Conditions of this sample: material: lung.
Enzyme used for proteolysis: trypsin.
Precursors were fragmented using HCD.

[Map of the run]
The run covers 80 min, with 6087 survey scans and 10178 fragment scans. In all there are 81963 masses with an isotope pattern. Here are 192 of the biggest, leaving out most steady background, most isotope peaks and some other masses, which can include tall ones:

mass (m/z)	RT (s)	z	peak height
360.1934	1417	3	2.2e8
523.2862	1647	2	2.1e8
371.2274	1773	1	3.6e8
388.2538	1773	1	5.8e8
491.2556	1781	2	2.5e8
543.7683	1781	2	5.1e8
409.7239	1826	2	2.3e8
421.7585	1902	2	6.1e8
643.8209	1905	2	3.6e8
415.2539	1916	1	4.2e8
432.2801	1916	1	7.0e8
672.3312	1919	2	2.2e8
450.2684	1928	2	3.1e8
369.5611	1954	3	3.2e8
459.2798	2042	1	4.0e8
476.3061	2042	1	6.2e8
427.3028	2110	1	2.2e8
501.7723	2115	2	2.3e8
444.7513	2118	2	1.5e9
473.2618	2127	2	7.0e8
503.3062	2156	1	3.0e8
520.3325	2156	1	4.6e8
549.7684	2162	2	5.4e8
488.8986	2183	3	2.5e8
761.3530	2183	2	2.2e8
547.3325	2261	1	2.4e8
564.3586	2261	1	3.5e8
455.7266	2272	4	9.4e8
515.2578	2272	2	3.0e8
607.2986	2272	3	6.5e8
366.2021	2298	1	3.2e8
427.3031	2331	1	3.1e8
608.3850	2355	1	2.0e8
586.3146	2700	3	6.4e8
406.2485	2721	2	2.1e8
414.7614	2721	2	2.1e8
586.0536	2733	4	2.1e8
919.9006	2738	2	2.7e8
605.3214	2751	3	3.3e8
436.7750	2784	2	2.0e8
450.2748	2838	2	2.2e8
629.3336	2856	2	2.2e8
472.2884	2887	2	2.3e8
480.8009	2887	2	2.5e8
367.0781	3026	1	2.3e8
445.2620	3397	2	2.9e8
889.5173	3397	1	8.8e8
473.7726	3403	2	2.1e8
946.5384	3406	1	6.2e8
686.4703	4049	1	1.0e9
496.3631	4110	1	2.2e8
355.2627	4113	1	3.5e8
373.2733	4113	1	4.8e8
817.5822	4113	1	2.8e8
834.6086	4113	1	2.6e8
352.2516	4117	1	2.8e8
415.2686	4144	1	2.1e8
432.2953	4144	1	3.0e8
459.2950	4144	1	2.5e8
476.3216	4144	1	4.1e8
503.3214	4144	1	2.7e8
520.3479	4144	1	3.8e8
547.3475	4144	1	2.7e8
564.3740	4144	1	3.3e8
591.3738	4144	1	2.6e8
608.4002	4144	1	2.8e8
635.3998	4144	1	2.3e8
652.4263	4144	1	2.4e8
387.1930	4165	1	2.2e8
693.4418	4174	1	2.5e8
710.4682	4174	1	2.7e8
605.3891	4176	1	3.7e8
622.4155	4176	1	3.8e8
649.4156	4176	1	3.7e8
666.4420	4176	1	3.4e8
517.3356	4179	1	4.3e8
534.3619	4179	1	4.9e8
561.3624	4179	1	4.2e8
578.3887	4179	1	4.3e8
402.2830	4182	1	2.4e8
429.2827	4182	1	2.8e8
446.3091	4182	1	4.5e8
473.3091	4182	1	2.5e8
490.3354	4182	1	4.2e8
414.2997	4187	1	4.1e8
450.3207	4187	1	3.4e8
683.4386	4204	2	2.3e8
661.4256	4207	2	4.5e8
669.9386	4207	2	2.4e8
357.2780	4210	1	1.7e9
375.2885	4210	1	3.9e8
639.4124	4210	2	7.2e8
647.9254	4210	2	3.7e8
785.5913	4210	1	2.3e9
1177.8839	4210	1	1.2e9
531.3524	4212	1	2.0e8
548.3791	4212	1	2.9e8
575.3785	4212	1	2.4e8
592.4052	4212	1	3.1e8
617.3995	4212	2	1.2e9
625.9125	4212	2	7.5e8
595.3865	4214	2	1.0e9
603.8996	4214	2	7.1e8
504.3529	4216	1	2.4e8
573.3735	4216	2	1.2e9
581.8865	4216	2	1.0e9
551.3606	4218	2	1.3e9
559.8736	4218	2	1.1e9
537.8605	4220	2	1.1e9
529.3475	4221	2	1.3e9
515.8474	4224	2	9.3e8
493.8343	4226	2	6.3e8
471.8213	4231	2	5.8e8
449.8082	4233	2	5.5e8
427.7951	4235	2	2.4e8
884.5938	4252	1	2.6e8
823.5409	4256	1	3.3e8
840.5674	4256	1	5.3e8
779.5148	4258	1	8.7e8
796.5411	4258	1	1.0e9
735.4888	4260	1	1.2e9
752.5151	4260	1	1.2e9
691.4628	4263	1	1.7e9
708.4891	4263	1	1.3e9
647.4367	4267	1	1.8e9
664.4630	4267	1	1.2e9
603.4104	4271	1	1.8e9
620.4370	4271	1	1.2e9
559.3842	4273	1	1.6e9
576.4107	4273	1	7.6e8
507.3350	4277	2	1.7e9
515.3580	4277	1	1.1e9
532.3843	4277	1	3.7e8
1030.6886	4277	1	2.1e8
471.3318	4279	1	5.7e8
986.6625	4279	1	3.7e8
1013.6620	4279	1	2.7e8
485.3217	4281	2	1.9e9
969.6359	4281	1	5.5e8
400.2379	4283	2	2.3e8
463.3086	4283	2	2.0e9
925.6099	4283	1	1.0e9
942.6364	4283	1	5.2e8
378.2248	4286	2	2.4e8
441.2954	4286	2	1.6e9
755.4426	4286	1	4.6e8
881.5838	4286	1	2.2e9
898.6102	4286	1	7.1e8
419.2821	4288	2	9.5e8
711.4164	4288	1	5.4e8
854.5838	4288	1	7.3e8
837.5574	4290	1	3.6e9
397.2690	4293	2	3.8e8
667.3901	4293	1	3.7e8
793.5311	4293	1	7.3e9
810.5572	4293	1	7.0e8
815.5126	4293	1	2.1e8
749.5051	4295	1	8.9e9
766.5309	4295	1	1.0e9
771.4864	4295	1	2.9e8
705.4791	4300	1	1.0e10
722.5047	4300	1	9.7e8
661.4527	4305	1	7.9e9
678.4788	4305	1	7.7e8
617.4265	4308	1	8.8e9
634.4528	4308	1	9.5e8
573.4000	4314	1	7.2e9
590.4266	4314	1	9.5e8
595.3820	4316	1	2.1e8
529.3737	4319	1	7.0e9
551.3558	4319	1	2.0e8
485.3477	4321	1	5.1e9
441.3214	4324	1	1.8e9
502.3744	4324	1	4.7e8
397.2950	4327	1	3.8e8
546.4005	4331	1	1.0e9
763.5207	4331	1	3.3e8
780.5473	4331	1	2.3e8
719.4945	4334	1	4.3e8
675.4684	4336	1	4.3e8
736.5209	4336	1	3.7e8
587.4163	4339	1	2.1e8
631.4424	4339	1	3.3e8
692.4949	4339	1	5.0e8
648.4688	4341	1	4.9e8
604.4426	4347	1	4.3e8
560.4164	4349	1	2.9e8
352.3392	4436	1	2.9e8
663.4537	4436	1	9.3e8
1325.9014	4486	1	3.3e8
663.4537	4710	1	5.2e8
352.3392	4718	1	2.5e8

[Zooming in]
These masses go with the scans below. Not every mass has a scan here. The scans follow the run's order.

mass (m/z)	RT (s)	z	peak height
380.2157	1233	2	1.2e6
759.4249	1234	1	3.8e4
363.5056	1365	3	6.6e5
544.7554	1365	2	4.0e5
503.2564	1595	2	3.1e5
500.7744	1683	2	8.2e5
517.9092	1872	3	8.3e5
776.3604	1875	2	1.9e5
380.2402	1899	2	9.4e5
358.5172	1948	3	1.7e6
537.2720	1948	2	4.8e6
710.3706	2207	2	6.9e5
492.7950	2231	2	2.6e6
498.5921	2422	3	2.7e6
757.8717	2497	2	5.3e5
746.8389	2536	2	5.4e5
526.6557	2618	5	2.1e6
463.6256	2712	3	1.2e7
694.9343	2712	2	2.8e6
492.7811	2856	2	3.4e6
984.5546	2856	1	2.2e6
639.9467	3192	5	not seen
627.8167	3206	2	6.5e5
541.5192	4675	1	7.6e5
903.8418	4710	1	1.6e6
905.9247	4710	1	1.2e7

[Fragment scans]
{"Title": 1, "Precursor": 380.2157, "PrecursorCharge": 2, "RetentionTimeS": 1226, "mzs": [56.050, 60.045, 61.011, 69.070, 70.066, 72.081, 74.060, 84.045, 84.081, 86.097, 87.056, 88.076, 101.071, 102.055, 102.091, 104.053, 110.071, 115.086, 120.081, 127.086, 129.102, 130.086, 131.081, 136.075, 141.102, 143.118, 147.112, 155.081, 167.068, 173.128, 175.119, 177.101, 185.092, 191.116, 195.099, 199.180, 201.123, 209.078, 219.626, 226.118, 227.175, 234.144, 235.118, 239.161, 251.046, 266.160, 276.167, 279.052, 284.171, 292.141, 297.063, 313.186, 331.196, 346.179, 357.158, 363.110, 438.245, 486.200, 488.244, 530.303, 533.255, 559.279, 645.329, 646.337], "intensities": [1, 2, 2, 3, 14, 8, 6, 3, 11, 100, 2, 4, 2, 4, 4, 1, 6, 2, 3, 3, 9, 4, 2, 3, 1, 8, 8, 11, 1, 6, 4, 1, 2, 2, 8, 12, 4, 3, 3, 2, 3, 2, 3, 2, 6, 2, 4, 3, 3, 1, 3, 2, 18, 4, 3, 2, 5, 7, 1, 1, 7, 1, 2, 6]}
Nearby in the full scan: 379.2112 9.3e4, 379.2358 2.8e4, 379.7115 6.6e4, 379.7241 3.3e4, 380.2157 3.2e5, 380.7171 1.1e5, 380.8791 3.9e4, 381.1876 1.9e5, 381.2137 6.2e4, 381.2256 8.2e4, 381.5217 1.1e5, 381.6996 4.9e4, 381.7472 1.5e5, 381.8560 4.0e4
Interpretation: ILSDPSK [fairly high, 95%]
Labelled peaks:
147.11  y1
234.14  y2
331.20  y3
533.26  y5
646.34  y6
227.18  b2
129.10  y1-18
130.09  y1-17
313.19  y3-18
199.18  a2
173.13  LS-28 internal
185.09  PS internal
201.12  LS internal
60.05  imm. S
70.07  imm. P
84.08  imm. K-17
86.10  imm. L/I

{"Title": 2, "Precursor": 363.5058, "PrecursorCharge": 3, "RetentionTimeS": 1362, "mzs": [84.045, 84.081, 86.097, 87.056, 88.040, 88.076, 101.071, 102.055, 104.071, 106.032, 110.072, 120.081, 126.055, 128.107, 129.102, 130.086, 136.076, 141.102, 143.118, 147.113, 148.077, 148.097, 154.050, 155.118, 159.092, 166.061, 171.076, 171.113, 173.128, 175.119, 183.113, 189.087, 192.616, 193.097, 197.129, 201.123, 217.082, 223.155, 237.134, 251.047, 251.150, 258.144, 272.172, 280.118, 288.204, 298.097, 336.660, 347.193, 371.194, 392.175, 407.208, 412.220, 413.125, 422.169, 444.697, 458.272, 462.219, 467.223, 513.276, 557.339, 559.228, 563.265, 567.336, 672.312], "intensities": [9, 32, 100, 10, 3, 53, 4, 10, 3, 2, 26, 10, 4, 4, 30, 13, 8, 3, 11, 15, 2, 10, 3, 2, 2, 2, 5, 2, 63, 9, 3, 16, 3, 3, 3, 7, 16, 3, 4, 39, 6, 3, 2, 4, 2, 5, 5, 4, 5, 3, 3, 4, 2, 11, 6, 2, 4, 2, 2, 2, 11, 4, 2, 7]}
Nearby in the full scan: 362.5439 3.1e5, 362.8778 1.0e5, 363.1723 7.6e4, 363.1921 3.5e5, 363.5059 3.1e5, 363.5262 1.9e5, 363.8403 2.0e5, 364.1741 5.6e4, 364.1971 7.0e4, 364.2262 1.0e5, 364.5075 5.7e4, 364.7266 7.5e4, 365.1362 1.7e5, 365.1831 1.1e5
Interpretation: SLSELHC[Carbamidomethyl]DK [high, 98%]
Labelled peaks:
147.11  y1
422.17  y3
559.23  y4
280.12  y4^2+
672.31  y5
336.66  y5^2+
444.70  y7^2+
201.12  b2
129.10  y1-18
130.09  y1-17
392.18  y6-18^2+
183.11  b2-18
173.13  a2
189.09  SE-28 internal
217.08  SE internal
223.16  LH-28 internal
251.15  LH internal
298.10  HC[Carbamidomethyl] internal
413.13  HC[Carbamidomethyl]D internal
467.22  SELH internal
84.05  imm. E-18
84.08  imm. K-17
86.10  imm. L/I
88.04  imm. D
102.06  imm. E
110.07  imm. H

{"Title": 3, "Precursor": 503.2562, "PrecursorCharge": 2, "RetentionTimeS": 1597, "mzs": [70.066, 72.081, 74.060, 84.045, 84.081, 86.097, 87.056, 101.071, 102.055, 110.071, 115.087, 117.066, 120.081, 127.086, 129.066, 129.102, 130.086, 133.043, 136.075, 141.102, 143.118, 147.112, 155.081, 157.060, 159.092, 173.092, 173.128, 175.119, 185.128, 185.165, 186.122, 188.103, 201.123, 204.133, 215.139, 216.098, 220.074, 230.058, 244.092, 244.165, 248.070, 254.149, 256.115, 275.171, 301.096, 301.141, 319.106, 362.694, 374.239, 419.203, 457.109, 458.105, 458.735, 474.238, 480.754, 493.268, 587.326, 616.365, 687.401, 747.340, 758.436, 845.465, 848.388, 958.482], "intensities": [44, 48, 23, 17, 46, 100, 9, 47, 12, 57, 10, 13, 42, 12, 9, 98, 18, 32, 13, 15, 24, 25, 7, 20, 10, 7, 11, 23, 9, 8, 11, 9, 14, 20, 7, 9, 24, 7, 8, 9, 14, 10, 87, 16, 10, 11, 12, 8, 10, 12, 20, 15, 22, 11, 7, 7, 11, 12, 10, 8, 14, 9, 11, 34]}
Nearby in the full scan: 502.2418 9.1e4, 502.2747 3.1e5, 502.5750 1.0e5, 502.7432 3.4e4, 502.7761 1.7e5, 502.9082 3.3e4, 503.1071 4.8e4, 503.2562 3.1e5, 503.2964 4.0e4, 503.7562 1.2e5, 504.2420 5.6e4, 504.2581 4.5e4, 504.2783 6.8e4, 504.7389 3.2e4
Interpretation: C[Carbamidomethyl]SAALEVAGK [high, 99%]
Labelled peaks:
147.11  y1
204.13  y2
275.17  y3
374.24  y4
616.37  y6
687.40  y7
758.44  y8
845.47  y9
248.07  b2
319.11  b3
129.10  y1-18
130.09  y1-17
186.12  y2-18
230.06  b2-18
301.10  b3-18
133.04  a1
220.07  a2
72.08  imm. V
84.05  imm. E-18
84.08  imm. K-17
86.10  imm. L/I
102.06  imm. E

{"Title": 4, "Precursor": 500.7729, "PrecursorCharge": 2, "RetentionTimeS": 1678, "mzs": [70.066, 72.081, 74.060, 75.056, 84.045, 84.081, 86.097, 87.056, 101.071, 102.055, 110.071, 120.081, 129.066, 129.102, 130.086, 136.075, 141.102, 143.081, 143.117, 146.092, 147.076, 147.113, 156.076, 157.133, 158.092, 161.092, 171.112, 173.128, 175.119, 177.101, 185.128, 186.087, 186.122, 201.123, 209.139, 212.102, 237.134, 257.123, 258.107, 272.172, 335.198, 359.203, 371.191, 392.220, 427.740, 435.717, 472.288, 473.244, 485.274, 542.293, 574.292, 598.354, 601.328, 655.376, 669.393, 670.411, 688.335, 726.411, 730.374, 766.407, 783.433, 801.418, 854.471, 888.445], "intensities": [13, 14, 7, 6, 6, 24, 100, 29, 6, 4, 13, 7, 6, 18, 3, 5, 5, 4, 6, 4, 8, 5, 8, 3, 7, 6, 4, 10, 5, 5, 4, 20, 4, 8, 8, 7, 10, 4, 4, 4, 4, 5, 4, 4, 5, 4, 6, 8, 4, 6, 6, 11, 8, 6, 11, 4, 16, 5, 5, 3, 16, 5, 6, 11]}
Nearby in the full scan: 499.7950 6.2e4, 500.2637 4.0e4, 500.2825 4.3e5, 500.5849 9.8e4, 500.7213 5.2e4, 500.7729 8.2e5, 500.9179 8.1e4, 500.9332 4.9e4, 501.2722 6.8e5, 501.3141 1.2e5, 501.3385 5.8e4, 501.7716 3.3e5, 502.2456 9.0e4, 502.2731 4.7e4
Interpretation: KVADALANAAG [fairly high, 95%]
Labelled peaks:
147.08  y2
485.27  b5
598.35  b6
669.39  b7
335.20  b7^2+
783.43  b8
392.22  b8^2+
854.47  b9
427.74  b9^2+
129.07  y2-18
766.41  b8-17
257.12  ANA internal
258.11  ADA internal
371.19  ADAL internal
72.08  imm. V
84.08  imm. K-17
86.10  imm. L/I
87.06  imm. N

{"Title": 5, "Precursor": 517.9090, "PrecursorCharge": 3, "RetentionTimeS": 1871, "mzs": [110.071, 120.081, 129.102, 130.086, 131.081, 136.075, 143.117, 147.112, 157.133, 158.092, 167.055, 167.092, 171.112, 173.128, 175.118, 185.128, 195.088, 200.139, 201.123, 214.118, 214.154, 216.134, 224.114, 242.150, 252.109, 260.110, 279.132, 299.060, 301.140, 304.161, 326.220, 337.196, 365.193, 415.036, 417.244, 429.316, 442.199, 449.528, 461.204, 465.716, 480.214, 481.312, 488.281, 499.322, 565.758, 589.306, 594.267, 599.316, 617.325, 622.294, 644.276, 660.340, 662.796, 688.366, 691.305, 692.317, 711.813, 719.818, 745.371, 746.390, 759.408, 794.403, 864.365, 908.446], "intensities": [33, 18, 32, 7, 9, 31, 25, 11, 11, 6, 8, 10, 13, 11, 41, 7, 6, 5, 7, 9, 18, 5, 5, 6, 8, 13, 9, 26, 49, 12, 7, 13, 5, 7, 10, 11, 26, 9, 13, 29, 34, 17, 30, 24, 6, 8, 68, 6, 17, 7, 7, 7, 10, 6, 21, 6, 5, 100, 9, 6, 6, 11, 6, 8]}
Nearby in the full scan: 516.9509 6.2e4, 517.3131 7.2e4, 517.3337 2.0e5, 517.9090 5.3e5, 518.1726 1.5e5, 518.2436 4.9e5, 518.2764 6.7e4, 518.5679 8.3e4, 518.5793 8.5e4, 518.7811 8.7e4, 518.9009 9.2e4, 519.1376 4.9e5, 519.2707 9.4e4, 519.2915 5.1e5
Interpretation: IGGHGAEYGAEALER plus a sodium ion in place of a proton (+21.982 Da), site not determined [fairly high, 90%]
Labelled peaks:
175.12  y1
304.16  y2
417.24  y3
488.28  y4
617.33  y5
688.37  y6
908.45  y8
565.76  y10^2+
594.27  y11^2+
662.80  y12^2+
442.20  y12^3+
691.31  y13^2+
461.20  y13^3+
719.82  y14^2+
480.21  y14^3+
171.11  b2
365.19  b4
644.28  b7
864.37  b9
158.09  y1-17
599.32  y5-18
143.12  a2
200.14  a3
337.20  a4
157.13  AL-28 internal
167.09  GH-28 internal
185.13  AL internal
195.09  GH internal
252.11  GGH internal
110.07  imm. H
136.08  imm. Y

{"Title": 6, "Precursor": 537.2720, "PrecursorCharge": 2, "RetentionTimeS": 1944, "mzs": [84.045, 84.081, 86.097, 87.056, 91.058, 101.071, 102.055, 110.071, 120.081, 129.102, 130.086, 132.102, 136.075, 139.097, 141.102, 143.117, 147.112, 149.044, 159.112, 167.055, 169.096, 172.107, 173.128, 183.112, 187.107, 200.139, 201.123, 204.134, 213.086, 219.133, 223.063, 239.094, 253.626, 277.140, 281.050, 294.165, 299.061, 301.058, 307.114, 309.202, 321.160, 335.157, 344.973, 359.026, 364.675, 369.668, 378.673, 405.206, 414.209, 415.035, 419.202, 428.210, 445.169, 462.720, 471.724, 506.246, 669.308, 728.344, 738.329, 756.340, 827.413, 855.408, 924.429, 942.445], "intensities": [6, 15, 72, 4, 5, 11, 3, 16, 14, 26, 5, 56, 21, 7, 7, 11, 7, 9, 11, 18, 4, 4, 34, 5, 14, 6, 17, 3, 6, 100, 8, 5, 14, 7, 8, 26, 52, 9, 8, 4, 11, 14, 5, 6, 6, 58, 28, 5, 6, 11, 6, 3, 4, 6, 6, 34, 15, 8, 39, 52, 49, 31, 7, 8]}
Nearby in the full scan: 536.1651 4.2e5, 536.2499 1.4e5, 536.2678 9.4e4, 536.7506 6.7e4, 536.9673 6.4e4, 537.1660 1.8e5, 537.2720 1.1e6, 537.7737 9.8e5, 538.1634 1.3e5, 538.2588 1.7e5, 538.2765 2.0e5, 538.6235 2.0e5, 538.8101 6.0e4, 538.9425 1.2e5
Interpretation: RHPDYSVSL [high, 99%]
Labelled peaks:
132.10  y1
219.13  y2
294.17  b2
506.25  b4
253.63  b4^2+
669.31  b5
335.16  b5^2+
756.34  b6
378.67  b6^2+
855.41  b7
428.21  b7^2+
942.45  b8
471.72  b8^2+
201.12  y2-18
277.14  b2-17
738.33  b6-18
369.67  b6-18^2+
419.20  b7-18^2+
924.43  b8-18
462.72  b8-18^2+
728.34  a6
827.41  a7
159.11  SV-28 internal
169.10  SV-18 internal
187.11  SV internal
213.09  PD internal
86.10  imm. L/I
110.07  imm. H
136.08  imm. Y

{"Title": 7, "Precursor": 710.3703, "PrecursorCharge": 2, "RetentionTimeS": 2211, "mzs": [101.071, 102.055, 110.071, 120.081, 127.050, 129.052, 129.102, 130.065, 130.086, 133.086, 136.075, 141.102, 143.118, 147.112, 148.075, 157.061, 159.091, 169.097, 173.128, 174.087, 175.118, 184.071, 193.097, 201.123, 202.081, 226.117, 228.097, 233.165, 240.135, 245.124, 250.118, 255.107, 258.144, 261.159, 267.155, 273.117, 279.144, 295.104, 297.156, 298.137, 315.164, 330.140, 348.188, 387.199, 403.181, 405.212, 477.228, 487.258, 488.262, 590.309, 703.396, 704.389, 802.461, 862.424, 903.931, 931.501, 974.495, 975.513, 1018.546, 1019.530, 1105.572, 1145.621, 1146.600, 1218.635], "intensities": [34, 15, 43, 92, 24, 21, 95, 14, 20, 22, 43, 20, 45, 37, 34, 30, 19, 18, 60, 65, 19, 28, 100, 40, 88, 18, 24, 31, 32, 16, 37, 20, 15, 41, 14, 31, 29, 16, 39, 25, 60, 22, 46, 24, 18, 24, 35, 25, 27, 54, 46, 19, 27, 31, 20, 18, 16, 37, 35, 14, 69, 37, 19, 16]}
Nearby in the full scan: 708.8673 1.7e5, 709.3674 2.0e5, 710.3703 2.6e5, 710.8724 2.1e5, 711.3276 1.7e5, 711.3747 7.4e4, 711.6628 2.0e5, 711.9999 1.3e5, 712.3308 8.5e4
Interpretation: NSLSSEVILENSK [high, 99%]
Labelled peaks:
147.11  y1
348.19  y3
477.23  y4
590.31  y5
703.40  y6
802.46  y7
931.50  y8
1018.55  y9
1105.57  y10
1218.64  y11
202.08  b2
315.16  b3
129.10  y1-18
130.09  y1-17
184.07  b2-18
297.16  b3-18
298.14  b3-17
174.09  a2
403.18  SSEV internal
102.06  imm. E

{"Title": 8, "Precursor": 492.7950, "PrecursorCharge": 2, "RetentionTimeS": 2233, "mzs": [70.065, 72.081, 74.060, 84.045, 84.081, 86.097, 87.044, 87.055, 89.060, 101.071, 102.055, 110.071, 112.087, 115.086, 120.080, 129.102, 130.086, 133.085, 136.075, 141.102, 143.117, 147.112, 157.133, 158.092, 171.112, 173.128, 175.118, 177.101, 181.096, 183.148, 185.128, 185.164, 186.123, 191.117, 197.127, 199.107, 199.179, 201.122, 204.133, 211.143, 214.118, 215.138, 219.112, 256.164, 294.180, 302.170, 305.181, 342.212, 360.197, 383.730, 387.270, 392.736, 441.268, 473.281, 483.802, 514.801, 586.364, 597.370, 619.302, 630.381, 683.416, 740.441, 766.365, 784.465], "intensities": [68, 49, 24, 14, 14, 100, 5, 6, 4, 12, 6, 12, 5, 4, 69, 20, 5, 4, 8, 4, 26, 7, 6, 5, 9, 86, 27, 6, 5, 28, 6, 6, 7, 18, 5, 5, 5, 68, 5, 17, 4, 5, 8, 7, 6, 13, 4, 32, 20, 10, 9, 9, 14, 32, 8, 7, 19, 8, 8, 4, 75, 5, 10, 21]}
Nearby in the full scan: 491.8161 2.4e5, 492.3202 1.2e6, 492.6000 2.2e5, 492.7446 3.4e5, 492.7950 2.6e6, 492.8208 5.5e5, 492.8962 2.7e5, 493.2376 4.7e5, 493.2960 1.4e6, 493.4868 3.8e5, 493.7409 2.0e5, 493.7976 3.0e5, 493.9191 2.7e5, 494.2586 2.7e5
Interpretation: SLTPLLGQR [high, 99%]
Labelled peaks:
175.12  y1
360.20  y3
473.28  y4
586.36  y5
683.42  y6
342.21  y6^2+
784.47  y7
392.74  y7^2+
201.12  b2
302.17  b3
158.09  y1-17
383.73  y7-18^2+
173.13  a2
143.12  LG-28 internal
171.11  LG internal
181.10  TP-18 internal
183.15  PL-28 internal
197.13  LT-18 internal
199.11  TP internal
211.14  PL internal
215.14  LT internal
70.07  imm. P
74.06  imm. T
84.05  imm. Q-17
86.10  imm. L/I
101.07  imm. Q
112.09  imm. R-17

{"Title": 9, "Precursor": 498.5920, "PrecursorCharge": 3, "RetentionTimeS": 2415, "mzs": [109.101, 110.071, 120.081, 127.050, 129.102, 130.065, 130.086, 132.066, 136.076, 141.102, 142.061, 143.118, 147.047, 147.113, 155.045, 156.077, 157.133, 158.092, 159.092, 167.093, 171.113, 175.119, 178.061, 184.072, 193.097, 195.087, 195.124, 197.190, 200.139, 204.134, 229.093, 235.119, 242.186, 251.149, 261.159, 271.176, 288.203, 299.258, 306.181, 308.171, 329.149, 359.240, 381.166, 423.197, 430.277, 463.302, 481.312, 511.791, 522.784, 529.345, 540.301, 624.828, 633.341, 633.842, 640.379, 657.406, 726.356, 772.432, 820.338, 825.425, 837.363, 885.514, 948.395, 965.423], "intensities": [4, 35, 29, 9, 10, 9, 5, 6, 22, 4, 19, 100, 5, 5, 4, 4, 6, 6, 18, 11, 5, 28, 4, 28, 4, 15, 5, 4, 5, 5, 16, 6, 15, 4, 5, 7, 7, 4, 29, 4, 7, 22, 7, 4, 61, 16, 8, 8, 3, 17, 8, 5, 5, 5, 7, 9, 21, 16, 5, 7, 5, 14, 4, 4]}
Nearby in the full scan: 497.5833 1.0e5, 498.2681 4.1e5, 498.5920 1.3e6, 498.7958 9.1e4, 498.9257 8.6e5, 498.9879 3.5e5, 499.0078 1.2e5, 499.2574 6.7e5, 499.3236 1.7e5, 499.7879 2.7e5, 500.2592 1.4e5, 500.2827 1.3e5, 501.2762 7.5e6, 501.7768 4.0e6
Interpretation: [Carbamidomethyl]-GNWGHLDQVAALR [medium, 70%] / another sequence or form [very low, 30%]
Labelled peaks:
175.12  y1
288.20  y2
359.24  y3
430.28  y4
529.35  y5
657.41  y6
772.43  y7
885.51  y8
511.79  y9^2+
540.30  y10^2+
633.34  y11^2+
229.09  b2
837.36  b7
965.42  b8
158.09  y1-17
271.18  y2-17
640.38  y6-17
624.83  y11-17^2+
820.34  b7-17
948.40  b8-17
308.17  GHL internal
381.17  WGH internal
423.20  GHLD internal
110.07  imm. H
159.09  imm. W
633.84  y11^2+ 13C

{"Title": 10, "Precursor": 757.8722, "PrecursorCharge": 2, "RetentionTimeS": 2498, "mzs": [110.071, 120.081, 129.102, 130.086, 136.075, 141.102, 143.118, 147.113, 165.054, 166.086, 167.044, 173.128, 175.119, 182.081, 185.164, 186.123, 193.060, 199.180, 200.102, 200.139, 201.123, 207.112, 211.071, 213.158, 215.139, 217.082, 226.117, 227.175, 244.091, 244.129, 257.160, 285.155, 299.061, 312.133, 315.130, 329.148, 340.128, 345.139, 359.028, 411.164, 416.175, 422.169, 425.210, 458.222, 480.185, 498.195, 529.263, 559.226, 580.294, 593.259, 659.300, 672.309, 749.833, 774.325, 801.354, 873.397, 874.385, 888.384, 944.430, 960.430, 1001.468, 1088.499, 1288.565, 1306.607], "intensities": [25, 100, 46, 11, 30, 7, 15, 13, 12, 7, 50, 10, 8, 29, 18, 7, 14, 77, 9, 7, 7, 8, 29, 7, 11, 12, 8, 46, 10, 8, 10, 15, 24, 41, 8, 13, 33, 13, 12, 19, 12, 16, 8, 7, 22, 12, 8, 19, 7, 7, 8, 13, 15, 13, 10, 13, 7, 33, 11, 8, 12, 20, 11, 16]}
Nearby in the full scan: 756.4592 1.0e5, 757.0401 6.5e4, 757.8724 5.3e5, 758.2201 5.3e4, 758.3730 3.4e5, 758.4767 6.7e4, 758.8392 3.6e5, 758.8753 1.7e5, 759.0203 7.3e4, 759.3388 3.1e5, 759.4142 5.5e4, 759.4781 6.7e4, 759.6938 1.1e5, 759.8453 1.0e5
Interpretation: LLTDQAVDKDSFY [high, 99%]
Labelled peaks:
182.08  y1
329.15  y2
416.18  y3
659.30  y5
774.33  y6
873.40  y7
944.43  y8
1288.57  y11
227.18  b2
199.18  a2
315.13  DQA internal
345.14  TDQ internal
458.22  LTDQ internal
120.08  imm. F
136.08  imm. Y

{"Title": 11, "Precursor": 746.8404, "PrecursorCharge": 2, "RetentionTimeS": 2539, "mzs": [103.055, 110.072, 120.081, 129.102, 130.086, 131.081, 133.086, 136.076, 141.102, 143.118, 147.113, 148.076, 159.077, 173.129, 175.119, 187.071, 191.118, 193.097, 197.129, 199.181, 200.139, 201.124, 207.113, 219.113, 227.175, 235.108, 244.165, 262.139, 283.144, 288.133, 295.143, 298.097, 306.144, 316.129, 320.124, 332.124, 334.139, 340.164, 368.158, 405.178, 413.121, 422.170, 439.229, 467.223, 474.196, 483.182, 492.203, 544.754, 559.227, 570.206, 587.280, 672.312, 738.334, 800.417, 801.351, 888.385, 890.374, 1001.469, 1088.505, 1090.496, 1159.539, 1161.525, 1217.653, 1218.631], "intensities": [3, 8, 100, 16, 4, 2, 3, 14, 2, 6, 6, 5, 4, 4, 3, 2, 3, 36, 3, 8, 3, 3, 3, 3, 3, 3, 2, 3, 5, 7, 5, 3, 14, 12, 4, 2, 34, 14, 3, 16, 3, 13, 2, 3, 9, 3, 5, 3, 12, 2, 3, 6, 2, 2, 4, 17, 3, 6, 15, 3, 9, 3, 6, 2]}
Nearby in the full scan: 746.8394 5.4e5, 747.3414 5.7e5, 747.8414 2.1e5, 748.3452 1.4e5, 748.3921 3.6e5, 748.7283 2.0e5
Interpretation: GTFADLSELHC[Carbamidomethyl]DK [high, 99%]
Labelled peaks:
147.11  y1
262.14  y2
422.17  y3
559.23  y4
672.31  y5
801.35  y6
888.39  y7
1001.47  y8
159.08  b2
306.14  b3
492.20  b5
129.10  y1-18
130.09  y1-17
288.13  b3-18
474.20  b5-18
587.28  b6-18
131.08  a2
173.13  LS-28 internal
187.07  AD internal
191.12  FA-28 internal
201.12  LS internal
219.11  FA internal
298.10  HC[Carbamidomethyl] internal
334.14  FAD internal
413.12  HC[Carbamidomethyl]D internal
467.22  SELH internal
110.07  imm. H
120.08  imm. F

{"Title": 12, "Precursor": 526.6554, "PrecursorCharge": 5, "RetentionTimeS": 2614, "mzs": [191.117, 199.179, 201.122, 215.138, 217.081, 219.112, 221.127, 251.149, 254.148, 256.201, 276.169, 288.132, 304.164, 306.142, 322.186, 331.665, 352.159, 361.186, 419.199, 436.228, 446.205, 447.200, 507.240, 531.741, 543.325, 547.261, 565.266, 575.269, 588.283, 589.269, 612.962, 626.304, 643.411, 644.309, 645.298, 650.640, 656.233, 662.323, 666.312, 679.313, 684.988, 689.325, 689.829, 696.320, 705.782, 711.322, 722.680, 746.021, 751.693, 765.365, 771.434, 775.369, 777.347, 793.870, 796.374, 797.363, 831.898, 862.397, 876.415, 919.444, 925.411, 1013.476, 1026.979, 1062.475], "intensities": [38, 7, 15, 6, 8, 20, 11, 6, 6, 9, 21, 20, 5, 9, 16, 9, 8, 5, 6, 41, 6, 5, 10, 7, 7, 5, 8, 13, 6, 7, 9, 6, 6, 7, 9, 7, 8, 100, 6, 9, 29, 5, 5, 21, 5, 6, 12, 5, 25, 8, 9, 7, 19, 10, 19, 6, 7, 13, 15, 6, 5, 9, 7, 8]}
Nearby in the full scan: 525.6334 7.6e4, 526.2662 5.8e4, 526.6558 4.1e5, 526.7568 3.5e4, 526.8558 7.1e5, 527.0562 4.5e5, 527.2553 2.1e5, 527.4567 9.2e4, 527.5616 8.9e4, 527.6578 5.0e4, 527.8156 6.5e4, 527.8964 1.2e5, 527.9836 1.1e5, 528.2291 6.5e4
Interpretation: GTFASLSELH[Carbamidomethyl]C[Carbamidomethyl]DKLHVDPENFR [low, 50%] / GTFASLSELHC[Carbamidomethyl]D[Carbamidomethyl]KLHVDPENFR [very low, 15%] / GTFASLSELHC[Carbamidomethyl]DK[Carbamidomethyl]LHVDPENFR [very low, 10%] / another sequence or form [very low, 25%]
Same sequence; the site is what is uncertain.
Labelled peaks (top candidate):
322.19  y2
436.23  y3
565.27  y4
662.32  y5
331.67  y5^2+
777.35  y6
876.42  y7
1013.48  y8
507.24  y8^2+
765.37  y12^2+
862.40  y13^2+
575.27  y13^3+
612.96  y14^3+
1026.98  y16^2+
684.99  y16^3+
722.68  y17^3+
751.69  y18^3+
775.37  y19^3+
306.14  b3
419.20  y3-17
547.26  y4-18
644.31  y5-18
645.30  y5-17
288.13  b3-18
446.21  b5-18
191.12  FA-28 internal
201.12  SL internal
217.08  SE internal
219.11  FA internal
251.15  LH internal
352.16  HVD internal

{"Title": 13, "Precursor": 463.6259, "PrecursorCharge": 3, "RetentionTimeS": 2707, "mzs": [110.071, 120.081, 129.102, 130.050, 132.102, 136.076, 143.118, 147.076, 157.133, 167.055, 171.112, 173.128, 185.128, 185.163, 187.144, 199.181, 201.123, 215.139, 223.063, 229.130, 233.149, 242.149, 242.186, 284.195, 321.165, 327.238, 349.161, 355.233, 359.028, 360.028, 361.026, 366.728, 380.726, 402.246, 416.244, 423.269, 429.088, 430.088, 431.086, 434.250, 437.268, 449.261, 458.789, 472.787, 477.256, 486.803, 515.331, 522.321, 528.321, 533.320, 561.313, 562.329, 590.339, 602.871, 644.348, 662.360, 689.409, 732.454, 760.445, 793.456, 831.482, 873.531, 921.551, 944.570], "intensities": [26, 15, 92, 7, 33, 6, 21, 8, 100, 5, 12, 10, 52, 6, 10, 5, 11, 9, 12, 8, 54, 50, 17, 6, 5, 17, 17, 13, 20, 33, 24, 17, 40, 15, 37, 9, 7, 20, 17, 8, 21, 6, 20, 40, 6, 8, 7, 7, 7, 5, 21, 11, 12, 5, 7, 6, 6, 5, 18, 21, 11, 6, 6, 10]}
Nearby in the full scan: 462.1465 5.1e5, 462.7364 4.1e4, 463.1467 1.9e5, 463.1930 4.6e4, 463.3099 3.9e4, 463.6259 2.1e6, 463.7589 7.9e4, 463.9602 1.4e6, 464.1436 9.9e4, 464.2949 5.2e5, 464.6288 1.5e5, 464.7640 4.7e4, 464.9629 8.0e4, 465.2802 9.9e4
Interpretation: LAGLLKPGGHLVTL [high, 99%]
Labelled peaks:
132.10  y1
233.15  y2
793.46  y8
921.55  y9
602.87  y12^2+
185.13  b2
242.15  b3
355.23  b4
944.57  b10
472.79  b10^2+
215.14  y2-18
157.13  a2
327.24  a4
284.20  GLL internal
349.16  PGGH internal
561.31  PGGHLV internal
110.07  imm. H

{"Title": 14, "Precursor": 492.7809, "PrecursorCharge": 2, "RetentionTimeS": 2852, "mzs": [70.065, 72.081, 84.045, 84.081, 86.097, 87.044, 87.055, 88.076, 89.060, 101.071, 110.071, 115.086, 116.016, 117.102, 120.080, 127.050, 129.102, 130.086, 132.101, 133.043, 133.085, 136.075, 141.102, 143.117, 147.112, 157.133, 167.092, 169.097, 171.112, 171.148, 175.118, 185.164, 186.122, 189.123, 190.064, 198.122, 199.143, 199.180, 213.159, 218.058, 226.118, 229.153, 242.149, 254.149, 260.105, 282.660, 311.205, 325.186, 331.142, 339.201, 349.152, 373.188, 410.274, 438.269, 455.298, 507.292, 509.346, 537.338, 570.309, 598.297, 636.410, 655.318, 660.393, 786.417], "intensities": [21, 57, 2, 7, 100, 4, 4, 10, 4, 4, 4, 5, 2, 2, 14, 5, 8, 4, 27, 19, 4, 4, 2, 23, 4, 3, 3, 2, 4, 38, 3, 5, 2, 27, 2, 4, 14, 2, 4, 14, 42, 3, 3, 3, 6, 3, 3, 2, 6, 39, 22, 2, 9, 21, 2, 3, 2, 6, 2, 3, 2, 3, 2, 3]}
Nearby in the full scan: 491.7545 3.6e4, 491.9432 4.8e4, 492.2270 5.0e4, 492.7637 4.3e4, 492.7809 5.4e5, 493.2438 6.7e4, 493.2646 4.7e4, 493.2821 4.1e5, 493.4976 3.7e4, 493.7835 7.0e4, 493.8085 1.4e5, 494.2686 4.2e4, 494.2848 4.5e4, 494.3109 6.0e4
Interpretation: VVPQLVC[Carbamidomethyl]GL [high, 98%]
Labelled peaks:
132.10  y1
189.12  y2
349.15  y3
786.42  y7
199.14  b2
537.34  b5
636.41  b6
171.11  y2-18
331.14  y3-18
171.15  a2
509.35  a5
185.16  LV-28 internal
190.06  C[Carbamidomethyl]G-28 internal
198.12  PQ-28 internal
213.16  LV internal
218.06  C[Carbamidomethyl]G internal
226.12  PQ internal
242.15  QL internal
260.11  VC[Carbamidomethyl] internal
325.19  VPQ internal
339.20  PQL internal
373.19  LVC[Carbamidomethyl] internal
438.27  VPQL internal
598.30  PQLVC[Carbamidomethyl] internal
655.32  PQLVC[Carbamidomethyl]G internal
70.07  imm. P
72.08  imm. V
84.05  imm. Q-17
86.10  imm. L/I
101.07  imm. Q
133.04  imm. C(cam)

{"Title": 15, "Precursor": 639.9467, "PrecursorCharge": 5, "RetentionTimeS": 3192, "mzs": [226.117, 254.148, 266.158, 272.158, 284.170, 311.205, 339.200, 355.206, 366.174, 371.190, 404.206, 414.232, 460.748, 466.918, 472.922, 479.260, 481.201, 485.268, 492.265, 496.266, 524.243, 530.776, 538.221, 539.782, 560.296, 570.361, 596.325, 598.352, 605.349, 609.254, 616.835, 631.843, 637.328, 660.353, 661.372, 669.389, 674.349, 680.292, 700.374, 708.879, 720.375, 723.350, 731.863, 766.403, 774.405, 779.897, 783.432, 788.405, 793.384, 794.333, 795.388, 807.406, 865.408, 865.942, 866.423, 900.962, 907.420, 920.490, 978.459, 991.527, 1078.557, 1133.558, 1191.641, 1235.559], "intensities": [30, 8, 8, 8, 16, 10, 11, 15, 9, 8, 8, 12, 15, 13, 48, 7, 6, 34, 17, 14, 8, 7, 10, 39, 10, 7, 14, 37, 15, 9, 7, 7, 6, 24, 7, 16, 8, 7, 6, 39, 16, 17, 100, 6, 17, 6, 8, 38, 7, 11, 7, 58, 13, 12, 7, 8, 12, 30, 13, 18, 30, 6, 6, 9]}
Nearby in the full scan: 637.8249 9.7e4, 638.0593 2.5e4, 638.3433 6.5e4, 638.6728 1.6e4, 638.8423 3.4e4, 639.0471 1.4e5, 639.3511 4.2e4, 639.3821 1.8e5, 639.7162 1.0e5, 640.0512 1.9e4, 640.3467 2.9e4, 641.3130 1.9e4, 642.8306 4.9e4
Interpretation: not identified

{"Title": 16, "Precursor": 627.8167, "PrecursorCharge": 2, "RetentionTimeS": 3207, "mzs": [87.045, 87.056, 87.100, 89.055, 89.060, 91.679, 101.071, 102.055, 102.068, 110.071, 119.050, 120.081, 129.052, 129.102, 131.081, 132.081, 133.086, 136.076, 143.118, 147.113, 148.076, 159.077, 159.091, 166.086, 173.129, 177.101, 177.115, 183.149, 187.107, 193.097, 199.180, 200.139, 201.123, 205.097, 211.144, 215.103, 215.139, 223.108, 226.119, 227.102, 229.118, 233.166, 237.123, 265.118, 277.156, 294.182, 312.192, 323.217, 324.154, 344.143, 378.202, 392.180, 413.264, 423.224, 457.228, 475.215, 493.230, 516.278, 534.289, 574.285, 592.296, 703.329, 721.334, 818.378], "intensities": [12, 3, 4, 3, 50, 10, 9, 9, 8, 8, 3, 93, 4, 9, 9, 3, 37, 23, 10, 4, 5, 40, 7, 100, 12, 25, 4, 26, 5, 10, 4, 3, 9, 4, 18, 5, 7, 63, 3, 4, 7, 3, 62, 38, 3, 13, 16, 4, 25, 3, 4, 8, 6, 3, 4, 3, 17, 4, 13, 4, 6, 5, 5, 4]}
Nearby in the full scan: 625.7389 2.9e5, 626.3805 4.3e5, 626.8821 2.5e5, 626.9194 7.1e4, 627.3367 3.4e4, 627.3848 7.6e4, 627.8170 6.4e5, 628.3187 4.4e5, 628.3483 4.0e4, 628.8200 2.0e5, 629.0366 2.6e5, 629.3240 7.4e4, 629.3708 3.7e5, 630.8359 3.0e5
Interpretation: TYLDVEPITGF [high, 99%]
Labelled peaks:
166.09  y1
223.11  y2
324.15  y3
534.29  y5
265.12  b2
378.20  b3
493.23  b4
592.30  b5
721.33  b6
148.08  y1-18
205.10  y2-18
516.28  y5-18
475.22  b4-18
574.29  b5-18
703.33  b6-18
237.12  a2
131.08  TG-28 internal
159.08  TG internal
183.15  PI-28 internal
187.11  DV-28 internal
201.12  LD-28 internal
211.14  PI internal
215.10  DV internal
215.14  IT internal
227.10  EP internal
229.12  LD internal
277.16  YL internal
294.18  PIT-18 internal
312.19  PIT internal
344.14  DVE internal
392.18  YLD internal
457.23  LDVE internal
102.06  imm. E
120.08  imm. F
136.08  imm. Y

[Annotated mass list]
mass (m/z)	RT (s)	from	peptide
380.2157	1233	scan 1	ILSDPSK
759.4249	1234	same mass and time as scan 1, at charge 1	ILSDPSK
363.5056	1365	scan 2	SLSELHC[Carbamidomethyl]DK
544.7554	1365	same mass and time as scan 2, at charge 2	SLSELHC[Carbamidomethyl]DK
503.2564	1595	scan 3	C[Carbamidomethyl]SAALEVAGK
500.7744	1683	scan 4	KVADALANAAG
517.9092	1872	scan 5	IGGHGAEYGAEALER plus a sodium ion in place of a proton (+21.982 Da), site not determined
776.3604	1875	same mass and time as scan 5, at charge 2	IGGHGAEYGAEALER + a sodium ion in place of a proton (+21.982 Da) (site open)
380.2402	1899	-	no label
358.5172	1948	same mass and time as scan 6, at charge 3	RHPDYSVSL
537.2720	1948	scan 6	RHPDYSVSL
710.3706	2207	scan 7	NSLSSEVILENSK
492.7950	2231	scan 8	SLTPLLGQR
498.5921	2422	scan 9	[Carbamidomethyl]-GNWGHLDQVAALR (uncertain)
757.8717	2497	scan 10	LLTDQAVDKDSFY
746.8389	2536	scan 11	GTFADLSELHC[Carbamidomethyl]DK
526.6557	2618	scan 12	GTFASLSELH[Carbamidomethyl]C[Carbamidomethyl]DKLHVDPENFR (only a guess)
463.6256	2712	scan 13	LAGLLKPGGHLVTL
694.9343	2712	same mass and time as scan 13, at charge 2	LAGLLKPGGHLVTL
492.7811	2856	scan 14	VVPQLVC[Carbamidomethyl]GL
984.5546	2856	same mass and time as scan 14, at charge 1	VVPQLVC[Carbamidomethyl]GL
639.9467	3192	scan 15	no label
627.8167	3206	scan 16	TYLDVEPITGF
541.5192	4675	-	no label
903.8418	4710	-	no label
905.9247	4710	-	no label